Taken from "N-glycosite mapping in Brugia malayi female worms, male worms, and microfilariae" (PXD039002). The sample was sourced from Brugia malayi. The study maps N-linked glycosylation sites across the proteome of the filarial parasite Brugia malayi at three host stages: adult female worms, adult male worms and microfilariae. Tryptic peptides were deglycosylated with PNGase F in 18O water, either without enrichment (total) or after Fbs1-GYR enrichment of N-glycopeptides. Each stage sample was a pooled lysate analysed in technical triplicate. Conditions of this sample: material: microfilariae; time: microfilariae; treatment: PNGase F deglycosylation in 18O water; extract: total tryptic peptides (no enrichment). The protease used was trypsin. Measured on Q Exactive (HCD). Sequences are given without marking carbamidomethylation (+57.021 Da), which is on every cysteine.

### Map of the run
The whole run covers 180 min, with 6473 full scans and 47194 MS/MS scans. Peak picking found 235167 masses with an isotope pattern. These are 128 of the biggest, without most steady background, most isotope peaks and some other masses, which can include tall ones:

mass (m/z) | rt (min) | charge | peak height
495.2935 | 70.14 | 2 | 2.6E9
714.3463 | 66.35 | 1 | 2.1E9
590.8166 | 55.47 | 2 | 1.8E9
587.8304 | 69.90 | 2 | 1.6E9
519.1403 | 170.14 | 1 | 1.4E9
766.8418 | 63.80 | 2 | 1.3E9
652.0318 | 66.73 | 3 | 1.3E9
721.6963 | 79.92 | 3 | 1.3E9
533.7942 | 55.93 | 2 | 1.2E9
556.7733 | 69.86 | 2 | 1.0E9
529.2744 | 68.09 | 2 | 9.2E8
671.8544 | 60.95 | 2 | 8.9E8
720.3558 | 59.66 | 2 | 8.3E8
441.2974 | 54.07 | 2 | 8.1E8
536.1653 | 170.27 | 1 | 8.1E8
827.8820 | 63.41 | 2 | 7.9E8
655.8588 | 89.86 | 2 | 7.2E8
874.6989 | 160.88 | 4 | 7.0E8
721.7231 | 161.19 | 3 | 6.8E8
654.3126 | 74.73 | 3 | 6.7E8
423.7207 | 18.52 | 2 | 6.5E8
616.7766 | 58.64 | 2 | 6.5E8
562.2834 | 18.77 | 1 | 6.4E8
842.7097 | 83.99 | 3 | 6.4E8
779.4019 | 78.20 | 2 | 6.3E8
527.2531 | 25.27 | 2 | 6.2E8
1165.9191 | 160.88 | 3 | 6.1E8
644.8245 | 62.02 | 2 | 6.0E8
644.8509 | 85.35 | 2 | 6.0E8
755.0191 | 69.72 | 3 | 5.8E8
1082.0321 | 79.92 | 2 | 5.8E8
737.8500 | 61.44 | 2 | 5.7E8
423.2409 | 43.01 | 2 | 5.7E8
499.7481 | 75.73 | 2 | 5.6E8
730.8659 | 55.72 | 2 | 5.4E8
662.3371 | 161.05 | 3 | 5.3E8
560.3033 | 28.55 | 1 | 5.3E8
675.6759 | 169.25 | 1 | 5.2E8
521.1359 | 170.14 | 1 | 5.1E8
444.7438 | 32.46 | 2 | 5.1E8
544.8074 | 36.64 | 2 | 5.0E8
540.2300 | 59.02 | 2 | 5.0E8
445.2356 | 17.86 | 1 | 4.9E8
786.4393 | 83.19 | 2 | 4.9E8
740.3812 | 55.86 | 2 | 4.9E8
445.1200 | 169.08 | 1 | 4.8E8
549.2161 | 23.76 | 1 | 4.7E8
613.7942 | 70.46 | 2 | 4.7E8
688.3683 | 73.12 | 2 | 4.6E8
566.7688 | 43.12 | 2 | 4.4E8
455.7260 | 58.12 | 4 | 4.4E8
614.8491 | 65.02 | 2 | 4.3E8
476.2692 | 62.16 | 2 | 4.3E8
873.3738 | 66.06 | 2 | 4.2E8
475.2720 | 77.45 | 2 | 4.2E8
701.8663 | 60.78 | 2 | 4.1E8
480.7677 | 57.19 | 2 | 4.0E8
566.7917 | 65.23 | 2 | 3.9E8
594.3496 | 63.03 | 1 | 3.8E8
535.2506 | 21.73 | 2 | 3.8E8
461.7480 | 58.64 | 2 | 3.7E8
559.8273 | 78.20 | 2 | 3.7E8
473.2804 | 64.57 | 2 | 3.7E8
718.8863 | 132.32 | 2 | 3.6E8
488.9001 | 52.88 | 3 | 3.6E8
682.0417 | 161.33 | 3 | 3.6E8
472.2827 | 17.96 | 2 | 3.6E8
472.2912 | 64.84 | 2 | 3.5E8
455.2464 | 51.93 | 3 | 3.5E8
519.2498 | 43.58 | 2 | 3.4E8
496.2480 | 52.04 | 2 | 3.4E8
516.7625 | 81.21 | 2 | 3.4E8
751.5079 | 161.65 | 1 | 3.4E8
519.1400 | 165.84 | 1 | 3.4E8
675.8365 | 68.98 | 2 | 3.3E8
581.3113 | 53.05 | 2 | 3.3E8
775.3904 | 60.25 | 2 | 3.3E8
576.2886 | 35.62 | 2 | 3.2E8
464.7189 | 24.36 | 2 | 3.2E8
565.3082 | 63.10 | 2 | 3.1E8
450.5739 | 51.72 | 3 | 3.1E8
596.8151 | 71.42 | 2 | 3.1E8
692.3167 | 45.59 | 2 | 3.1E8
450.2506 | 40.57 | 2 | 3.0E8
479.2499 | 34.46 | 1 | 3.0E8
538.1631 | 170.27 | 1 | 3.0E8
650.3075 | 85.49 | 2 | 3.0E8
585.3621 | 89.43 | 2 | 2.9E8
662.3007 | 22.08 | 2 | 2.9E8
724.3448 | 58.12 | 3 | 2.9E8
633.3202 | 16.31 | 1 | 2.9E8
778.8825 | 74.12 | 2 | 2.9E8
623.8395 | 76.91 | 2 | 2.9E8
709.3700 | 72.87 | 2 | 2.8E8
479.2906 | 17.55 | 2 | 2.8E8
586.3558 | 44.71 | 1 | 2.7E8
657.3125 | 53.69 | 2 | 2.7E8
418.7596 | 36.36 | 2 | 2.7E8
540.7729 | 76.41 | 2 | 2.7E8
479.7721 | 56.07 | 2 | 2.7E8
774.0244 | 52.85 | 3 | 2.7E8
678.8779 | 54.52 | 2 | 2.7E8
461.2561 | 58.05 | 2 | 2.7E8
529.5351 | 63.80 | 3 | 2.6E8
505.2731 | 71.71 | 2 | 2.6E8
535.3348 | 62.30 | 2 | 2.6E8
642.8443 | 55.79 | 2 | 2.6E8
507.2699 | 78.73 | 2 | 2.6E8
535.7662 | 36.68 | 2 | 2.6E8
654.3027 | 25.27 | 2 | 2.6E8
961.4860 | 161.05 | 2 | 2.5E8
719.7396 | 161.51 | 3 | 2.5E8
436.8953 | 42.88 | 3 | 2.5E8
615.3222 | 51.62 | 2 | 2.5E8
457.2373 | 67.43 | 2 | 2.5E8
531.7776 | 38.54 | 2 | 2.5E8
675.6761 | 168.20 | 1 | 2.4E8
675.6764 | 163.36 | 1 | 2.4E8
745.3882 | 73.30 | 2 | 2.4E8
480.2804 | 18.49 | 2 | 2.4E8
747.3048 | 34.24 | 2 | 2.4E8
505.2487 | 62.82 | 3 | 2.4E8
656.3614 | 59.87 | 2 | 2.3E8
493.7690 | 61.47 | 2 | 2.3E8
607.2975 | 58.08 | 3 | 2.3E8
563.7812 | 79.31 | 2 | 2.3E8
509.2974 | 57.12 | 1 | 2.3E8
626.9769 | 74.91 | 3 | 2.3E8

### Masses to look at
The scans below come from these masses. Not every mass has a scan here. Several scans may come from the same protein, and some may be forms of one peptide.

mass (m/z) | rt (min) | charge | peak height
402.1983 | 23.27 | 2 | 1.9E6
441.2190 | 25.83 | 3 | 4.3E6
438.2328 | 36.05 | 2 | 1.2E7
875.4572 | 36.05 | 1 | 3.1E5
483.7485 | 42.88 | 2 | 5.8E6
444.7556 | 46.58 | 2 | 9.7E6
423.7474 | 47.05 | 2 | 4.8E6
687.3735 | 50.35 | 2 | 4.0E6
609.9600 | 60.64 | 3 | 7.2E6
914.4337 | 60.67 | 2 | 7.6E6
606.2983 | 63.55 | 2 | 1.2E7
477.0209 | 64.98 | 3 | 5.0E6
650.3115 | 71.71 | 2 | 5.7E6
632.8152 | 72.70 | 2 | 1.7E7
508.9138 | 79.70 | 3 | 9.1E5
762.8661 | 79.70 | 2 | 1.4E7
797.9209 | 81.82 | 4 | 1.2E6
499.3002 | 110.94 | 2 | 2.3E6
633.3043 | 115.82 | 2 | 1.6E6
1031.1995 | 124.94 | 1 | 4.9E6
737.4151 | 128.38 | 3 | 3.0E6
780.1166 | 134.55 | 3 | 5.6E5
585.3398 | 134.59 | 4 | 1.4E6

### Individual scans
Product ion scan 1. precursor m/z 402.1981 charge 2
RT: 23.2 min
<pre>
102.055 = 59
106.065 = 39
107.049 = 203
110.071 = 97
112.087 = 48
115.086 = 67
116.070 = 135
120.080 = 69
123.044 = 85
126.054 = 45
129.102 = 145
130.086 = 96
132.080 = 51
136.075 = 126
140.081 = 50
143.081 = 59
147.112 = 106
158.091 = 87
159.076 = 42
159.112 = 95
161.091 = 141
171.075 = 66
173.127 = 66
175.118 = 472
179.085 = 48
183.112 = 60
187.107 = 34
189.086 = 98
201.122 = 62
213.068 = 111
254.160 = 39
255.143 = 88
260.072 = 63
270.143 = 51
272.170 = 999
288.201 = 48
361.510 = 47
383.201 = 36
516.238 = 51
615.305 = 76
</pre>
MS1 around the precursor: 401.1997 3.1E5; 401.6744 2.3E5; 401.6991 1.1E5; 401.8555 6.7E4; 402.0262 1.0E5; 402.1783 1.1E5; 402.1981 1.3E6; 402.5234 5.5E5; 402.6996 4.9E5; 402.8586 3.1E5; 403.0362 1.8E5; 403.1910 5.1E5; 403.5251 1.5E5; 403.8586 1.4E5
Explained peaks: 102.055 [imm(E)] | 112.087 [imm(R-NH3)] | 158.091 [y1-NH3] | 159.112 [internal-SV-CO] | 161.091 [a2] | 171.075 [b2-H2O] | 175.118 [y1] | 187.107 [internal-SV] | 189.086 [b2] | 254.160 [y2-H2O] | 255.143 [y2-NH3] | 270.143 [b3-H2O] | 272.170 [y2] | 516.238 [y4] | 615.305 [y5]
Possible peptides:
#1 TSVEDPR	strong, 95%

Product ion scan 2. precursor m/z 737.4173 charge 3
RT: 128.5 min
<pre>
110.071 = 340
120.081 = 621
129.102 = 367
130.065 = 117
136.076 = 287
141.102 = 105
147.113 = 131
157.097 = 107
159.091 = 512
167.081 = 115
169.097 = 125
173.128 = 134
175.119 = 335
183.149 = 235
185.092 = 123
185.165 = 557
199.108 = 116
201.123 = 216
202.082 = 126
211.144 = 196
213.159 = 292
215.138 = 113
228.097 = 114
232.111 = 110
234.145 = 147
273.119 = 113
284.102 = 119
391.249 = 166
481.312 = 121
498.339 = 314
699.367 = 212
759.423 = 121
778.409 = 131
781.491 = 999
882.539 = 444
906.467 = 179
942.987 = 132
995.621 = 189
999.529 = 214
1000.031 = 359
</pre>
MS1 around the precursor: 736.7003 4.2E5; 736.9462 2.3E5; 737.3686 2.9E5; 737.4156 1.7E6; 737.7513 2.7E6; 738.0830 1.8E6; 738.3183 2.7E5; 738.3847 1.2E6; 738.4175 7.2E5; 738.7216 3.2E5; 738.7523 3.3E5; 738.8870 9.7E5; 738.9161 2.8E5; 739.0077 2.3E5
Explained peaks: 175.119 [y1] | 391.249 [y7 2+] | 481.312 [y4-NH3] | 498.339 [y4] | 699.367 [b7] | 781.491 [y7] | 882.539 [y8] | 995.621 [y9]
Possible peptides:
#1 KEDLAAALSSASAITPSVPIIR	strong, 90%

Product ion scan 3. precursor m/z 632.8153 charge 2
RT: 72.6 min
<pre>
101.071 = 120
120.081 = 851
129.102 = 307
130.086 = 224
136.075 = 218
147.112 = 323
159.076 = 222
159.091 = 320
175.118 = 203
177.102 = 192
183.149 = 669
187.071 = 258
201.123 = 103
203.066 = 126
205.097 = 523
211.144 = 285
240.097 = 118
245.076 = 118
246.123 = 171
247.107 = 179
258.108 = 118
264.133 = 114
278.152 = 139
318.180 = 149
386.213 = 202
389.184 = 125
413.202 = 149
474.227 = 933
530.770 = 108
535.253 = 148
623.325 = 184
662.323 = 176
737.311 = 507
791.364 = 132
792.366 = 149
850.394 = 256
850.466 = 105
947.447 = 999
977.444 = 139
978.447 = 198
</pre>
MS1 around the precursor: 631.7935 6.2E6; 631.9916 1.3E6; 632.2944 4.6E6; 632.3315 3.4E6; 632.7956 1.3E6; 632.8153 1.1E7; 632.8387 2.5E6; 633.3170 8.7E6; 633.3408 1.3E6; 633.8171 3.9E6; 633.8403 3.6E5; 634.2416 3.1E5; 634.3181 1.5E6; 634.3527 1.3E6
Explained peaks: 101.071 [imm(Q)] | 120.081 [imm(F)] | 129.102 [y1-H2O] | 130.086 [y1-NH3] | 147.112 [y1] | 177.102 [a2] | 183.149 [internal-LP-CO] | 201.123 [internal-LS] | 203.066 [internal-SD] | 205.097 [b2] | 211.144 [internal-LP] | 240.097 [internal-EQ-H2O] | 245.076 [internal-DE] | 258.108 [internal-EQ] | 278.152 [y2] | 318.180 [b3] | 389.184 [y3-NH3] | 413.202 [internal-PLSD] | 474.227 [y8 2+] | 530.770 [y9 2+] | 535.253 [y4] | 737.311 [y6] | 850.394 [y7] | 947.447 [y8]
Possible peptides:
#1 FGLPLSDEQMK	very strong, 99%
Likely interfering peptide: DAVWEFEPNR (2+), giving 175.118 [y1] | 187.071 [b2] | 386.213 [y3] | 662.323 [y5] | 791.364 [y6] | 977.444 [y7]

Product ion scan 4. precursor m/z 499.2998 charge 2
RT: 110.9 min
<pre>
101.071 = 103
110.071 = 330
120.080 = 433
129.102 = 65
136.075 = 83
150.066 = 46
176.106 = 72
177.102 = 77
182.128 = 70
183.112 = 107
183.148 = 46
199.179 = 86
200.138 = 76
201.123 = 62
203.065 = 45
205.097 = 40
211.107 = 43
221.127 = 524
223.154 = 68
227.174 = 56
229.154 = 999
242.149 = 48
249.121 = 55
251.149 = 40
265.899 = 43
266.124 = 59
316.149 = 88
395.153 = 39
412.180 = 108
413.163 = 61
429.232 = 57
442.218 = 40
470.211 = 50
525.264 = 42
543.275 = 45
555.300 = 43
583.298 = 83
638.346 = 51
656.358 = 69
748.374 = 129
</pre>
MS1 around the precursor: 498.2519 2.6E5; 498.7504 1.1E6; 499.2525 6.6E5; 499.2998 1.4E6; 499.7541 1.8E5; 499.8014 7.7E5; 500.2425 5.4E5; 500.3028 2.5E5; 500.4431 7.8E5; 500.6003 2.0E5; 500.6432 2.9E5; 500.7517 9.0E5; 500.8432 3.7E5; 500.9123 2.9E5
Explained peaks: 101.071 [a1] | 200.138 [a2] | 211.107 [b2-NH3] | 229.154 [y2] | 316.149 [internal-SDI] | 412.180 [b4-H2O] | 413.163 [b4-NH3] | 429.232 [internal-SDIL] | 525.264 [b5-H2O] | 543.275 [b5] | 638.346 [b6-H2O] | 656.358 [b6]
Possible peptides:
#1 QVSDILLPL	moderate, 70%

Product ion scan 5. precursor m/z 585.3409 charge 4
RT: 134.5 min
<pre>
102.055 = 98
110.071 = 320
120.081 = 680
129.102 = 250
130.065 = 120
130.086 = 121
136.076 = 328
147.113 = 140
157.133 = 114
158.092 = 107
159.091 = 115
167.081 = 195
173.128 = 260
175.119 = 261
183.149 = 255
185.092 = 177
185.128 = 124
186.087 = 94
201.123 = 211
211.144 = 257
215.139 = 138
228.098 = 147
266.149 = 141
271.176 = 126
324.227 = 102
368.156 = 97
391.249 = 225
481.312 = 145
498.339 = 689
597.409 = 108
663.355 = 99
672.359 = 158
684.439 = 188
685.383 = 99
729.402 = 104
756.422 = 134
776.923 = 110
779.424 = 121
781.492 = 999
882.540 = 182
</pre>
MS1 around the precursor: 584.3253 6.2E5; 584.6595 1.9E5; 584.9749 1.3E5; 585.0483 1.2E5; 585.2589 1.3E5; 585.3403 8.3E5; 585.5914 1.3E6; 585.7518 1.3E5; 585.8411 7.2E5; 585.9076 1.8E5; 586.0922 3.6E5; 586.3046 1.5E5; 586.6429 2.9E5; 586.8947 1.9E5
Compared with scan 2, the neutral mass is about 128.10 Da heavier. Recurring here: that scan's y1, y4, y7, y7 2+ and y8.
Explained peaks: 102.055 [imm(E)] | 129.102 [b2 2+] | 157.133 [internal-LA-CO] | 158.092 [y1-NH3] | 167.081 [internal-PS-H2O] | 173.128 [internal-LS-CO] | 175.119 [y1] | 183.149 [internal-PI-CO] | 185.092 [internal-PS] | 185.128 [internal-LA] | 201.123 [internal-LS] | 211.144 [internal-PI] | 215.139 [internal-IT] | 271.176 [y2-NH3] | 324.227 [internal-PII] | 391.249 [y7 2+] | 481.312 [y4-NH3] | 498.339 [y4] | 597.409 [y5] | 663.355 [b14-H2O 2+] | 672.359 [b14 2+] | 684.439 [y6] | 685.383 [b6] | 756.422 [b7] | 779.424 [b16 2+] | 781.492 [y7] | 882.540 [y8]
Possible peptides:
#1 KKEDLAAALSSASAITPSVPIIR	strong, 90%

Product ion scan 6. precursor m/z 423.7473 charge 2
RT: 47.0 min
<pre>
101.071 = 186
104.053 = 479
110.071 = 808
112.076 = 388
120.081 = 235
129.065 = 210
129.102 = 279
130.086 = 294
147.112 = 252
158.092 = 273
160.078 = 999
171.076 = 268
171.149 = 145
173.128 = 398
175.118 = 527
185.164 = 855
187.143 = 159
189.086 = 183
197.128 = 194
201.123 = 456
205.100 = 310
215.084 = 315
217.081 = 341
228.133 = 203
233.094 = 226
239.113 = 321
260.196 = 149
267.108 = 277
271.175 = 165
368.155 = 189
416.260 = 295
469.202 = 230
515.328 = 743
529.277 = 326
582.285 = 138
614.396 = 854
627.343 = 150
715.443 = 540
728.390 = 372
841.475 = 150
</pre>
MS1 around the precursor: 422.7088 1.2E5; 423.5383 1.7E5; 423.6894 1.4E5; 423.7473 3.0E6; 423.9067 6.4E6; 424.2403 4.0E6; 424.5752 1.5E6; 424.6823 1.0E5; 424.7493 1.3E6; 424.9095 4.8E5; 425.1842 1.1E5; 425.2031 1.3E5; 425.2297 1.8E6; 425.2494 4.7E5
Explained peaks: 101.071 [imm(Q)] | 104.053 [imm(M)] | 158.092 [y1-NH3] | 175.118 [y1] | 205.100 [a2] | 215.084 [b2-H2O] | 233.094 [b2] | 271.175 [y2-NH3] | 416.260 [y3] | 515.328 [y4] | 614.396 [y5] | 715.443 [y6]
Possible peptides:
#1 MTVVQLR	very strong, 99%

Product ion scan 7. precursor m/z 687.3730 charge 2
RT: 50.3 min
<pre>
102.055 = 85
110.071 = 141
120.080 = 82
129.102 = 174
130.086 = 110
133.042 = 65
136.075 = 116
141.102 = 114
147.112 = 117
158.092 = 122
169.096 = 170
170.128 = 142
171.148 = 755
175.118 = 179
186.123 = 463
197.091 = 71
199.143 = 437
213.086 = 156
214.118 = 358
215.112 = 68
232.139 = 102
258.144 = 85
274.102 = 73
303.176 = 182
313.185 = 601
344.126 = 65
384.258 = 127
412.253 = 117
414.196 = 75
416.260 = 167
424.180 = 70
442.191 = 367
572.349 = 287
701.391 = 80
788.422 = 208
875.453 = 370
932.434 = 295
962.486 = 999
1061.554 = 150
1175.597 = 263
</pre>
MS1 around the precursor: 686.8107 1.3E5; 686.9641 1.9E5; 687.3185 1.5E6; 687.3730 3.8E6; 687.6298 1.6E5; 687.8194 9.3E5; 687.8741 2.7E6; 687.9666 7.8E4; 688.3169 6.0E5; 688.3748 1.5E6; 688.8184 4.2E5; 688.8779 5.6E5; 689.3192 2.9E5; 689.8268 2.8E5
Explained peaks: 102.055 [imm(E)] | 158.092 [y1-NH3] | 171.148 [a2] | 175.118 [y1] | 186.123 [internal-VN-CO] | 199.143 [b2] | 214.118 [internal-VN] | 215.112 [y2-NH3] | 232.139 [y2] | 274.102 [internal-SEG] | 303.176 [y3] | 313.185 [b3] | 384.258 [a4] | 412.253 [b4] | 416.260 [y4] | 572.349 [y6] | 701.391 [y7] | 788.422 [y8] | 875.453 [y9] | 962.486 [y10] | 1061.554 [y11] | 1175.597 [y12]
Possible peptides:
#1 VVNVSSSEGVIAGR	very strong, 99%

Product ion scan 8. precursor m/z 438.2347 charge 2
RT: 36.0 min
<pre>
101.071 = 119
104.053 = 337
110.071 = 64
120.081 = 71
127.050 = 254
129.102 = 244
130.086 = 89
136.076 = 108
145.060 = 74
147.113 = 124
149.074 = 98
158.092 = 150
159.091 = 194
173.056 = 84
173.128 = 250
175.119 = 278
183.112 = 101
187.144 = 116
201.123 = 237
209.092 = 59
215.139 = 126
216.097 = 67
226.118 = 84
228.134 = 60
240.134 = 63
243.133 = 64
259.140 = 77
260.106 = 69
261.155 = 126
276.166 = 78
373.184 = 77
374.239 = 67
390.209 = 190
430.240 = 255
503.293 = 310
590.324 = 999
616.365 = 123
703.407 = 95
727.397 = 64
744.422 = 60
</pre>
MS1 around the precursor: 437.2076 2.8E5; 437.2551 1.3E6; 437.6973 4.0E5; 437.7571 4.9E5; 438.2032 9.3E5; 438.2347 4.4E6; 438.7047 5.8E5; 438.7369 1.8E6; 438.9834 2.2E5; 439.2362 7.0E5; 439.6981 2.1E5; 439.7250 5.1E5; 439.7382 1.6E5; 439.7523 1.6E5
Explained peaks: 101.071 [imm(Q)] | 104.053 [imm(M)] | 129.102 [y1-H2O] | 130.086 [y1-NH3] | 147.113 [y1] | 260.106 [b2] | 261.155 [y2] | 374.239 [y3] | 616.365 [y5] | 727.397 [y6-NH3] | 744.422 [y6]
Possible peptides:
#1 MQEILNK	very strong, 99%

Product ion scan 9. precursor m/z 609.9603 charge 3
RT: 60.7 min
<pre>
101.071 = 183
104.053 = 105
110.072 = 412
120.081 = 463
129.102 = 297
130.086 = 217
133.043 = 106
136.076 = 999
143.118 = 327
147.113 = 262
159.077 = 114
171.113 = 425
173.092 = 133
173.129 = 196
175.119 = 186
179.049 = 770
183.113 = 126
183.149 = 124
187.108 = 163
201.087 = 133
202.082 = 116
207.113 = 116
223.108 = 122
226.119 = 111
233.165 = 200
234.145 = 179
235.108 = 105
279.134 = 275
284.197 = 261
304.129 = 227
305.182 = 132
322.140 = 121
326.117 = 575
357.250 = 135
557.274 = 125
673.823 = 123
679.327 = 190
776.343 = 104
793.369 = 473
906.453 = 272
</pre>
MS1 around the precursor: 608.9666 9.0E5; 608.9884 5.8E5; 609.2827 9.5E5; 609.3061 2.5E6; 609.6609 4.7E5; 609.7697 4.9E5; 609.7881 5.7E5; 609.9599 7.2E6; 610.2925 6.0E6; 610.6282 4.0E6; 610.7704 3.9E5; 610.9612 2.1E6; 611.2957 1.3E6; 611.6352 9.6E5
Explained peaks: 129.102 [y1-H2O] | 130.086 [y1-NH3] | 136.076 [imm(Y)] | 147.113 [y1] | 159.077 [b2] | 234.145 [y2] | 304.129 [b3-H2O] | 305.182 [y3] | 322.140 [b3] | 673.823 [y13-H2O 2+] | 679.327 [y7] | 776.343 [y8-NH3] | 793.369 [y8] | 906.453 [y9]
Possible peptides:
#1 ASYAAEDTILNSDATASK	strong, 90%

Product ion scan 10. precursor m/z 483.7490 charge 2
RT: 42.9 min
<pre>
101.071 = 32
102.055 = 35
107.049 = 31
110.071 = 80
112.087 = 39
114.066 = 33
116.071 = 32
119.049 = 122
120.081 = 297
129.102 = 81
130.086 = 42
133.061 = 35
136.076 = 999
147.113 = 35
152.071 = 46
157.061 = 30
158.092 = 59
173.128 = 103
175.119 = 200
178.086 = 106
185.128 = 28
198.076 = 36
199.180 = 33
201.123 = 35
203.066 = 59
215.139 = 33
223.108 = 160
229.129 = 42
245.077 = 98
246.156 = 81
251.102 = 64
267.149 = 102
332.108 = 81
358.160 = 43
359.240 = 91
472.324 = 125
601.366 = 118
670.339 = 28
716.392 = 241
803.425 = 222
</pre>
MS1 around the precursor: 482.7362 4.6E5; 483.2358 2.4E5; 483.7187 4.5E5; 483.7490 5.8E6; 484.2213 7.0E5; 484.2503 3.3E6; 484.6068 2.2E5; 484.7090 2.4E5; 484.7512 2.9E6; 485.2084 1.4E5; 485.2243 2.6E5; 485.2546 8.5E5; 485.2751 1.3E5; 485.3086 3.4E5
Explained peaks: 102.055 [imm(E)] | 112.087 [imm(R-NH3)] | 136.076 [imm(Y)] | 158.092 [y1-NH3] | 175.119 [y1] | 185.128 [internal-IA] | 203.066 [internal-SD] | 223.108 [a2] | 229.129 [y2-NH3] | 245.077 [internal-DE] | 246.156 [y2] | 251.102 [b2] | 332.108 [internal-SDE] | 358.160 [internal-DEI] | 359.240 [y3] | 472.324 [y4] | 601.366 [y5] | 716.392 [y6] | 803.425 [y7]
Possible peptides:
#1 YSDEIIAR	very strong, 99%

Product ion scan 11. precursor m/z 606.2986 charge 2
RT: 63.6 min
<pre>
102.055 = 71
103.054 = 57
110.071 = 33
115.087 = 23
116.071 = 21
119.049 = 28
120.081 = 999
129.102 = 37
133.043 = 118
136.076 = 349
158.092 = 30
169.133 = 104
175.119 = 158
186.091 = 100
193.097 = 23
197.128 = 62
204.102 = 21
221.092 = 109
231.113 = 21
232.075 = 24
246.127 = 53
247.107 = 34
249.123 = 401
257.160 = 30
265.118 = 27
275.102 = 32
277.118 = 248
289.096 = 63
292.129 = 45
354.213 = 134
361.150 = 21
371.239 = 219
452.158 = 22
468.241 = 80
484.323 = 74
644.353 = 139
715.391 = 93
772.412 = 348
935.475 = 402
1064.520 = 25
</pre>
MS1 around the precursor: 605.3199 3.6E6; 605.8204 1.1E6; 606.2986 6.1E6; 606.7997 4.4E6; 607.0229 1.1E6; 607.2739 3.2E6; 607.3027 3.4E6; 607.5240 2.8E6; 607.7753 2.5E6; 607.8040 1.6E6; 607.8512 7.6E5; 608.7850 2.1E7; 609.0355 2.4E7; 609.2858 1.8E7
Explained peaks: 102.055 [imm(E)] | 120.081 [imm(F)] | 133.043 [imm(C(cam))] | 136.076 [imm(Y)] | 158.092 [y1-NH3] | 169.133 [internal-PV-CO] | 175.119 [y1] | 193.097 [internal-YG-CO] | 197.128 [internal-PV] | 221.092 [internal-YG] | 232.075 [internal-AC] | 249.123 [a2] | 257.160 [y2-NH3] | 277.118 [b2] | 289.096 [internal-GAC] | 292.129 [internal-YGA] | 354.213 [y3-NH3] | 371.239 [y3] | 452.158 [internal-YGAC] | 468.241 [y8 2+] | 484.323 [y4] | 644.353 [y5] | 715.391 [y6] | 772.412 [y7] | 935.475 [y8] | 1064.520 [y9]
Possible peptides:
#1 FEYGACIPVR	very strong, 99%

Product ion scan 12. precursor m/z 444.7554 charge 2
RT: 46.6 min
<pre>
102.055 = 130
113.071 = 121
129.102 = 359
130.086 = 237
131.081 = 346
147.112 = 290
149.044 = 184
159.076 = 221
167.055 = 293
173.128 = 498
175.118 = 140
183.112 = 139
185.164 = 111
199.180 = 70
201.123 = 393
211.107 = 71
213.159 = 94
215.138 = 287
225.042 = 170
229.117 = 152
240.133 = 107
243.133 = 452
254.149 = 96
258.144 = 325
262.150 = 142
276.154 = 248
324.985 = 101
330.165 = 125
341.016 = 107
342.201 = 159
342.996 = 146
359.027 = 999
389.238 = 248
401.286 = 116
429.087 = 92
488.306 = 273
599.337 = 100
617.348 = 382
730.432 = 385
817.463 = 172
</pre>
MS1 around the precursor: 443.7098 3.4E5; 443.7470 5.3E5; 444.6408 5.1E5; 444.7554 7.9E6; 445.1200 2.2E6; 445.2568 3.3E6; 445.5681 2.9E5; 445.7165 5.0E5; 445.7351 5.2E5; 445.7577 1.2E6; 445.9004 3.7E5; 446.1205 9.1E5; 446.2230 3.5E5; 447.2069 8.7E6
Explained peaks: 102.055 [imm(E)] | 129.102 [y1-H2O] | 130.086 [y1-NH3] | 131.081 [a2] | 147.112 [y1] | 159.076 [b2] | 254.149 [b3-H2O] | 258.144 [y2-H2O] | 276.154 [y2] | 330.165 [internal-SLE] | 342.201 [internal-LEV] | 389.238 [y3] | 488.306 [y4] | 599.337 [y5-H2O] | 617.348 [y5] | 730.432 [y6] | 817.463 [y7]
Possible peptides:
#1 ASLEVLEK	very strong, 99%

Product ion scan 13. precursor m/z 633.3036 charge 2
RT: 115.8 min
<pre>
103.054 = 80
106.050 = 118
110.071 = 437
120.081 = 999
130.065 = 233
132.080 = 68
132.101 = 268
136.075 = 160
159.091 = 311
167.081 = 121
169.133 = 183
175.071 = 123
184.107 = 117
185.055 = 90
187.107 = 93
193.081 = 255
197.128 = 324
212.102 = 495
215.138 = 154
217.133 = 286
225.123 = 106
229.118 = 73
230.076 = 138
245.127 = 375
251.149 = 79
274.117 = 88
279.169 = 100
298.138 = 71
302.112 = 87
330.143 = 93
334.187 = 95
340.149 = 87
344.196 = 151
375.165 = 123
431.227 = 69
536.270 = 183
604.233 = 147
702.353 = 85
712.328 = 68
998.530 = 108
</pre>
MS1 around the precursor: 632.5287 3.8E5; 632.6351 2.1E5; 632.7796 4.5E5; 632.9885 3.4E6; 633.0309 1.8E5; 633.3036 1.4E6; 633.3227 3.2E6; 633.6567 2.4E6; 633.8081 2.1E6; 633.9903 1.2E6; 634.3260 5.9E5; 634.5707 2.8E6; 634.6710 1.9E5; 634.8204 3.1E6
Explained peaks: 106.050 [y1] | 120.081 [imm(F)] | 159.091 [imm(W)] | 175.071 [y2-H2O] | 193.081 [y2] | 215.138 [a2] | 225.123 [b2-H2O] | 340.149 [b3-H2O] | 344.196 [internal-VPF] | 431.227 [internal-SVPF] | 536.270 [y5] | 712.328 [b6-H2O]
Possible peptides:
#1 EIDWSVPFVSS	moderate, 65%

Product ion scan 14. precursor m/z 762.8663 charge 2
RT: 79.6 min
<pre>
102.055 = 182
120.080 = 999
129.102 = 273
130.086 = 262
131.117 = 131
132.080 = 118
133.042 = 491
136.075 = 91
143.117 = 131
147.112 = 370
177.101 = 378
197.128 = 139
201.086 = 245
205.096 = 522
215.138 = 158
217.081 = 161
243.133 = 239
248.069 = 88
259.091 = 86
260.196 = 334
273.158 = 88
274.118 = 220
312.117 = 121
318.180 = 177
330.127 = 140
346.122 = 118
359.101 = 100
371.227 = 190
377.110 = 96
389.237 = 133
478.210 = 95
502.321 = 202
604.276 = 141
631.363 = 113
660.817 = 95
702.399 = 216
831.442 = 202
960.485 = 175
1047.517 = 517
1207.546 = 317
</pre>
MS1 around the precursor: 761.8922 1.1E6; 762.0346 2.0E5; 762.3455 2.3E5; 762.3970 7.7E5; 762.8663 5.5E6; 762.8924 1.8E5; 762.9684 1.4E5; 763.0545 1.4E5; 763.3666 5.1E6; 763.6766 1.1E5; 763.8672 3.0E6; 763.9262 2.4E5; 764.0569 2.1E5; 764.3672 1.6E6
Explained peaks: 102.055 [imm(E)] | 120.080 [imm(F)] | 129.102 [y1-H2O] | 130.086 [y1-NH3] | 133.042 [imm(C(cam))] | 147.112 [y1] | 177.101 [a2] | 201.086 [internal-EA] | 205.096 [b2] | 215.138 [internal-EL-CO] | 217.081 [internal-SE] | 243.133 [internal-EL] | 248.069 [internal-CS] | 259.091 [internal-EE] | 260.196 [y2] | 312.117 [internal-EEA-H2O] | 318.180 [b3] | 330.127 [internal-EEA] | 346.122 [internal-SEE] | 359.101 [internal-CSE-H2O] | 371.227 [y3-H2O] | 377.110 [internal-CSE] | 389.237 [y3] | 478.210 [b4] | 502.321 [y4] | 604.276 [y10 2+] | 631.363 [y5] | 660.817 [y11 2+] | 702.399 [y6] | 831.442 [y7] | 960.485 [y8] | 1047.517 [y9] | 1207.546 [y10]
Possible peptides:
#1 FGLCSEEAELEIK	very strong, 99%

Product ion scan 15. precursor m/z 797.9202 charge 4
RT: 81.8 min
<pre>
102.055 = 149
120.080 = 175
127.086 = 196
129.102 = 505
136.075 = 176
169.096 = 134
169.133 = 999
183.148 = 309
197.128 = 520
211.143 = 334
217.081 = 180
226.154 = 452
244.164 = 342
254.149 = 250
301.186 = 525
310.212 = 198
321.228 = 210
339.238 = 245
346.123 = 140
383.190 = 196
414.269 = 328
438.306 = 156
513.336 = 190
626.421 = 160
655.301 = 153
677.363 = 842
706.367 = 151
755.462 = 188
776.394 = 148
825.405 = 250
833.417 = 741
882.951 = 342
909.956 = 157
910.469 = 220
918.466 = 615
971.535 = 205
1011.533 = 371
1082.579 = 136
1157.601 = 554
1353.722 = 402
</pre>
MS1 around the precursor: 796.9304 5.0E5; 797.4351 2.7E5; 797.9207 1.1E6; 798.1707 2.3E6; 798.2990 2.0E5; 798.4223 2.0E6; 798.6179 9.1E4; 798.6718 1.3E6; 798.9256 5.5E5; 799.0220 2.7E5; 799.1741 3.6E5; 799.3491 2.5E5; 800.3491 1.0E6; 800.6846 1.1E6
Explained peaks: 102.055 [imm(E)] | 129.102 [y1-H2O] | 169.096 [internal-AP] | 169.133 [internal-PV-CO] | 197.128 [internal-PV] | 211.143 [b4-NH3 2+] | 217.081 [internal-ES] | 226.154 [b2] | 244.164 [y2] | 254.149 [internal-PVG] | 301.186 [y3] | 310.212 [internal-PIV] | 321.228 [b3-H2O] | 339.238 [b3] | 346.123 [internal-DET] | 383.190 [internal-PVGE] | 414.269 [y4] | 438.306 [b4] | 513.336 [y5] | 626.421 [y6] | 655.301 [internal-PKADEN] | 677.363 [y13 2+] | 755.462 [y7] | 776.394 [b14 2+] | 833.417 [b15 2+] | 882.951 [b16 2+] | 909.956 [b17-NH3 2+] | 918.466 [b17 2+] | 971.535 [y9] | 1011.533 [b9] | 1157.601 [y11] | 1353.722 [y13]
Possible peptides:
#1 KPIVLDDETPKADENVAPVGESEELVLGPK	very strong, 99%

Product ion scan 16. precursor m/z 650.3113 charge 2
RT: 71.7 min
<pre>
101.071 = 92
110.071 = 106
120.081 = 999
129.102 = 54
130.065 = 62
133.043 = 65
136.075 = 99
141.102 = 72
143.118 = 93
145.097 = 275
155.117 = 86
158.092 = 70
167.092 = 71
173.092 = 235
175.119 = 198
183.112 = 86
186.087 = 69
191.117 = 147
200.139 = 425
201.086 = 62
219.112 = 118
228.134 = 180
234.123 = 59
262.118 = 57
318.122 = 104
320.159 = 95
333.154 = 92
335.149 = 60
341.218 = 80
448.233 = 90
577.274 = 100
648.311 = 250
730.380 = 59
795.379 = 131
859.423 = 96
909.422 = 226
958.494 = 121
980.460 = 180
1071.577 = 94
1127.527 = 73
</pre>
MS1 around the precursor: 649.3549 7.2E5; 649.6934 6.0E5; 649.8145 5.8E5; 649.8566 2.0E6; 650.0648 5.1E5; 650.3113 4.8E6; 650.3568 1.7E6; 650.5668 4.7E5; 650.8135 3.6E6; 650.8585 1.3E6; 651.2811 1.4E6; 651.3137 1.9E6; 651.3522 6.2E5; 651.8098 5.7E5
Explained peaks: 120.081 [imm(F)] | 133.043 [imm(C(cam))] | 145.097 [a2] | 158.092 [y1-NH3] | 173.092 [b2] | 175.119 [y1] | 186.087 [internal-AN] | 191.117 [internal-AF-CO] | 201.086 [internal-AE] | 219.112 [internal-AF] | 234.123 [internal-NF-CO] | 262.118 [internal-NF] | 318.122 [y2-NH3] | 320.159 [b3] | 333.154 [internal-FAN] | 335.149 [y2] | 448.233 [y3] | 577.274 [y4] | 648.311 [y5] | 795.379 [y6] | 909.422 [y7] | 980.460 [y8] | 1127.527 [y9]
Possible peptides:
#1 TAFANFAEICR	very strong, 99%

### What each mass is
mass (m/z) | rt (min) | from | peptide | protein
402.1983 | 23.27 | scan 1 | TSVEDPR | bma-dlst-1.2
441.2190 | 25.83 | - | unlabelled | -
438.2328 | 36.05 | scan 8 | MQEILNK | Bm10834 (A0A0K0IPP2)
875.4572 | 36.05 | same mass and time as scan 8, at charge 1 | MQEILNK | Bm10834 (A0A0K0IPP2)
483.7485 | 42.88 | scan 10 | YSDEIIAR | carbonyl reductase (NADPH) (A0A0K0IP49)
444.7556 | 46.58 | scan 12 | ASLEVLEK | Bm10834 (A0A0K0IPP2)
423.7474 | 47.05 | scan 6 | MTVVQLR | Bm10834 (A0A0K0IPP2)
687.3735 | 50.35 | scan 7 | VVNVSSSEGVIAGR | carbonyl reductase (NADPH) (A0A0K0IP49)
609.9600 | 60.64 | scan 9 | ASYAAEDTILNSDATASK | Bm10834 (A0A0K0IPP2)
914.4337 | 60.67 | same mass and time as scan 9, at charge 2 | ASYAAEDTILNSDATASK | Bm10834 (A0A0K0IPP2)
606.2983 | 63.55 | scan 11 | FEYGACIPVR | Bma-sams-1
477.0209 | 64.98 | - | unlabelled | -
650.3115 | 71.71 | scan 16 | TAFANFAEICR | Bma-iftb-1
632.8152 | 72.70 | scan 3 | FGLPLSDEQMK | Bm10834 (A0A0K0IPP2)
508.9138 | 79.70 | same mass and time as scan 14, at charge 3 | FGLCSEEAELEIK | Bm10834 (A0A0K0IPP2)
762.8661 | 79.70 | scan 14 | FGLCSEEAELEIK | Bm10834 (A0A0K0IPP2)
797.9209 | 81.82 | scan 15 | KPIVLDDETPKADENVAPVGESEELVLGPK | Bma-iftb-1
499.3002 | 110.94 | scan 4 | QVSDILLPL (uncertain) | carbonyl reductase (NADPH) (A0A0K0IP49), if the peptide is right
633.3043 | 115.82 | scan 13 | EIDWSVPFVSS (uncertain) | carbonyl reductase (NADPH) (A0A0K0IP49), if the peptide is right
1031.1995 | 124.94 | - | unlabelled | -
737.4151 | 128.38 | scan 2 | KEDLAAALSSASAITPSVPIIR | Bm10834 (A0A0K0IPP2)
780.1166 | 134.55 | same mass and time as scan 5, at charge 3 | KKEDLAAALSSASAITPSVPIIR | Bm10834 (A0A0K0IPP2)
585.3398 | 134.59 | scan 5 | KKEDLAAALSSASAITPSVPIIR | Bm10834 (A0A0K0IPP2)

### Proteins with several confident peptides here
- Scans 2, 3, 5, 6, 8, 9, 12 and 14: 8 peptides of Bm10834 (Bm10834, A0A0K0IPP2). These scans cover residues 9-15, 38-55, 81-103, 134-144, 185-191, 213-220 and 225-237 of its 249 residues.
- Scans 7 and 10: 2 peptides of carbonyl reductase (NADPH) (Bm1_44405, A0A0K0IP49). These scans cover residues 173-194 of its 315 residues. Scans 4 and 13 may belong here too.
- Scans 15 and 16: 2 peptides of Eukaryotic translation initiation factor 2 subunit 2 (Bma-iftb-1, A0A0K0JG92). These scans cover residues 19-48 and 133-143 of its 254 residues.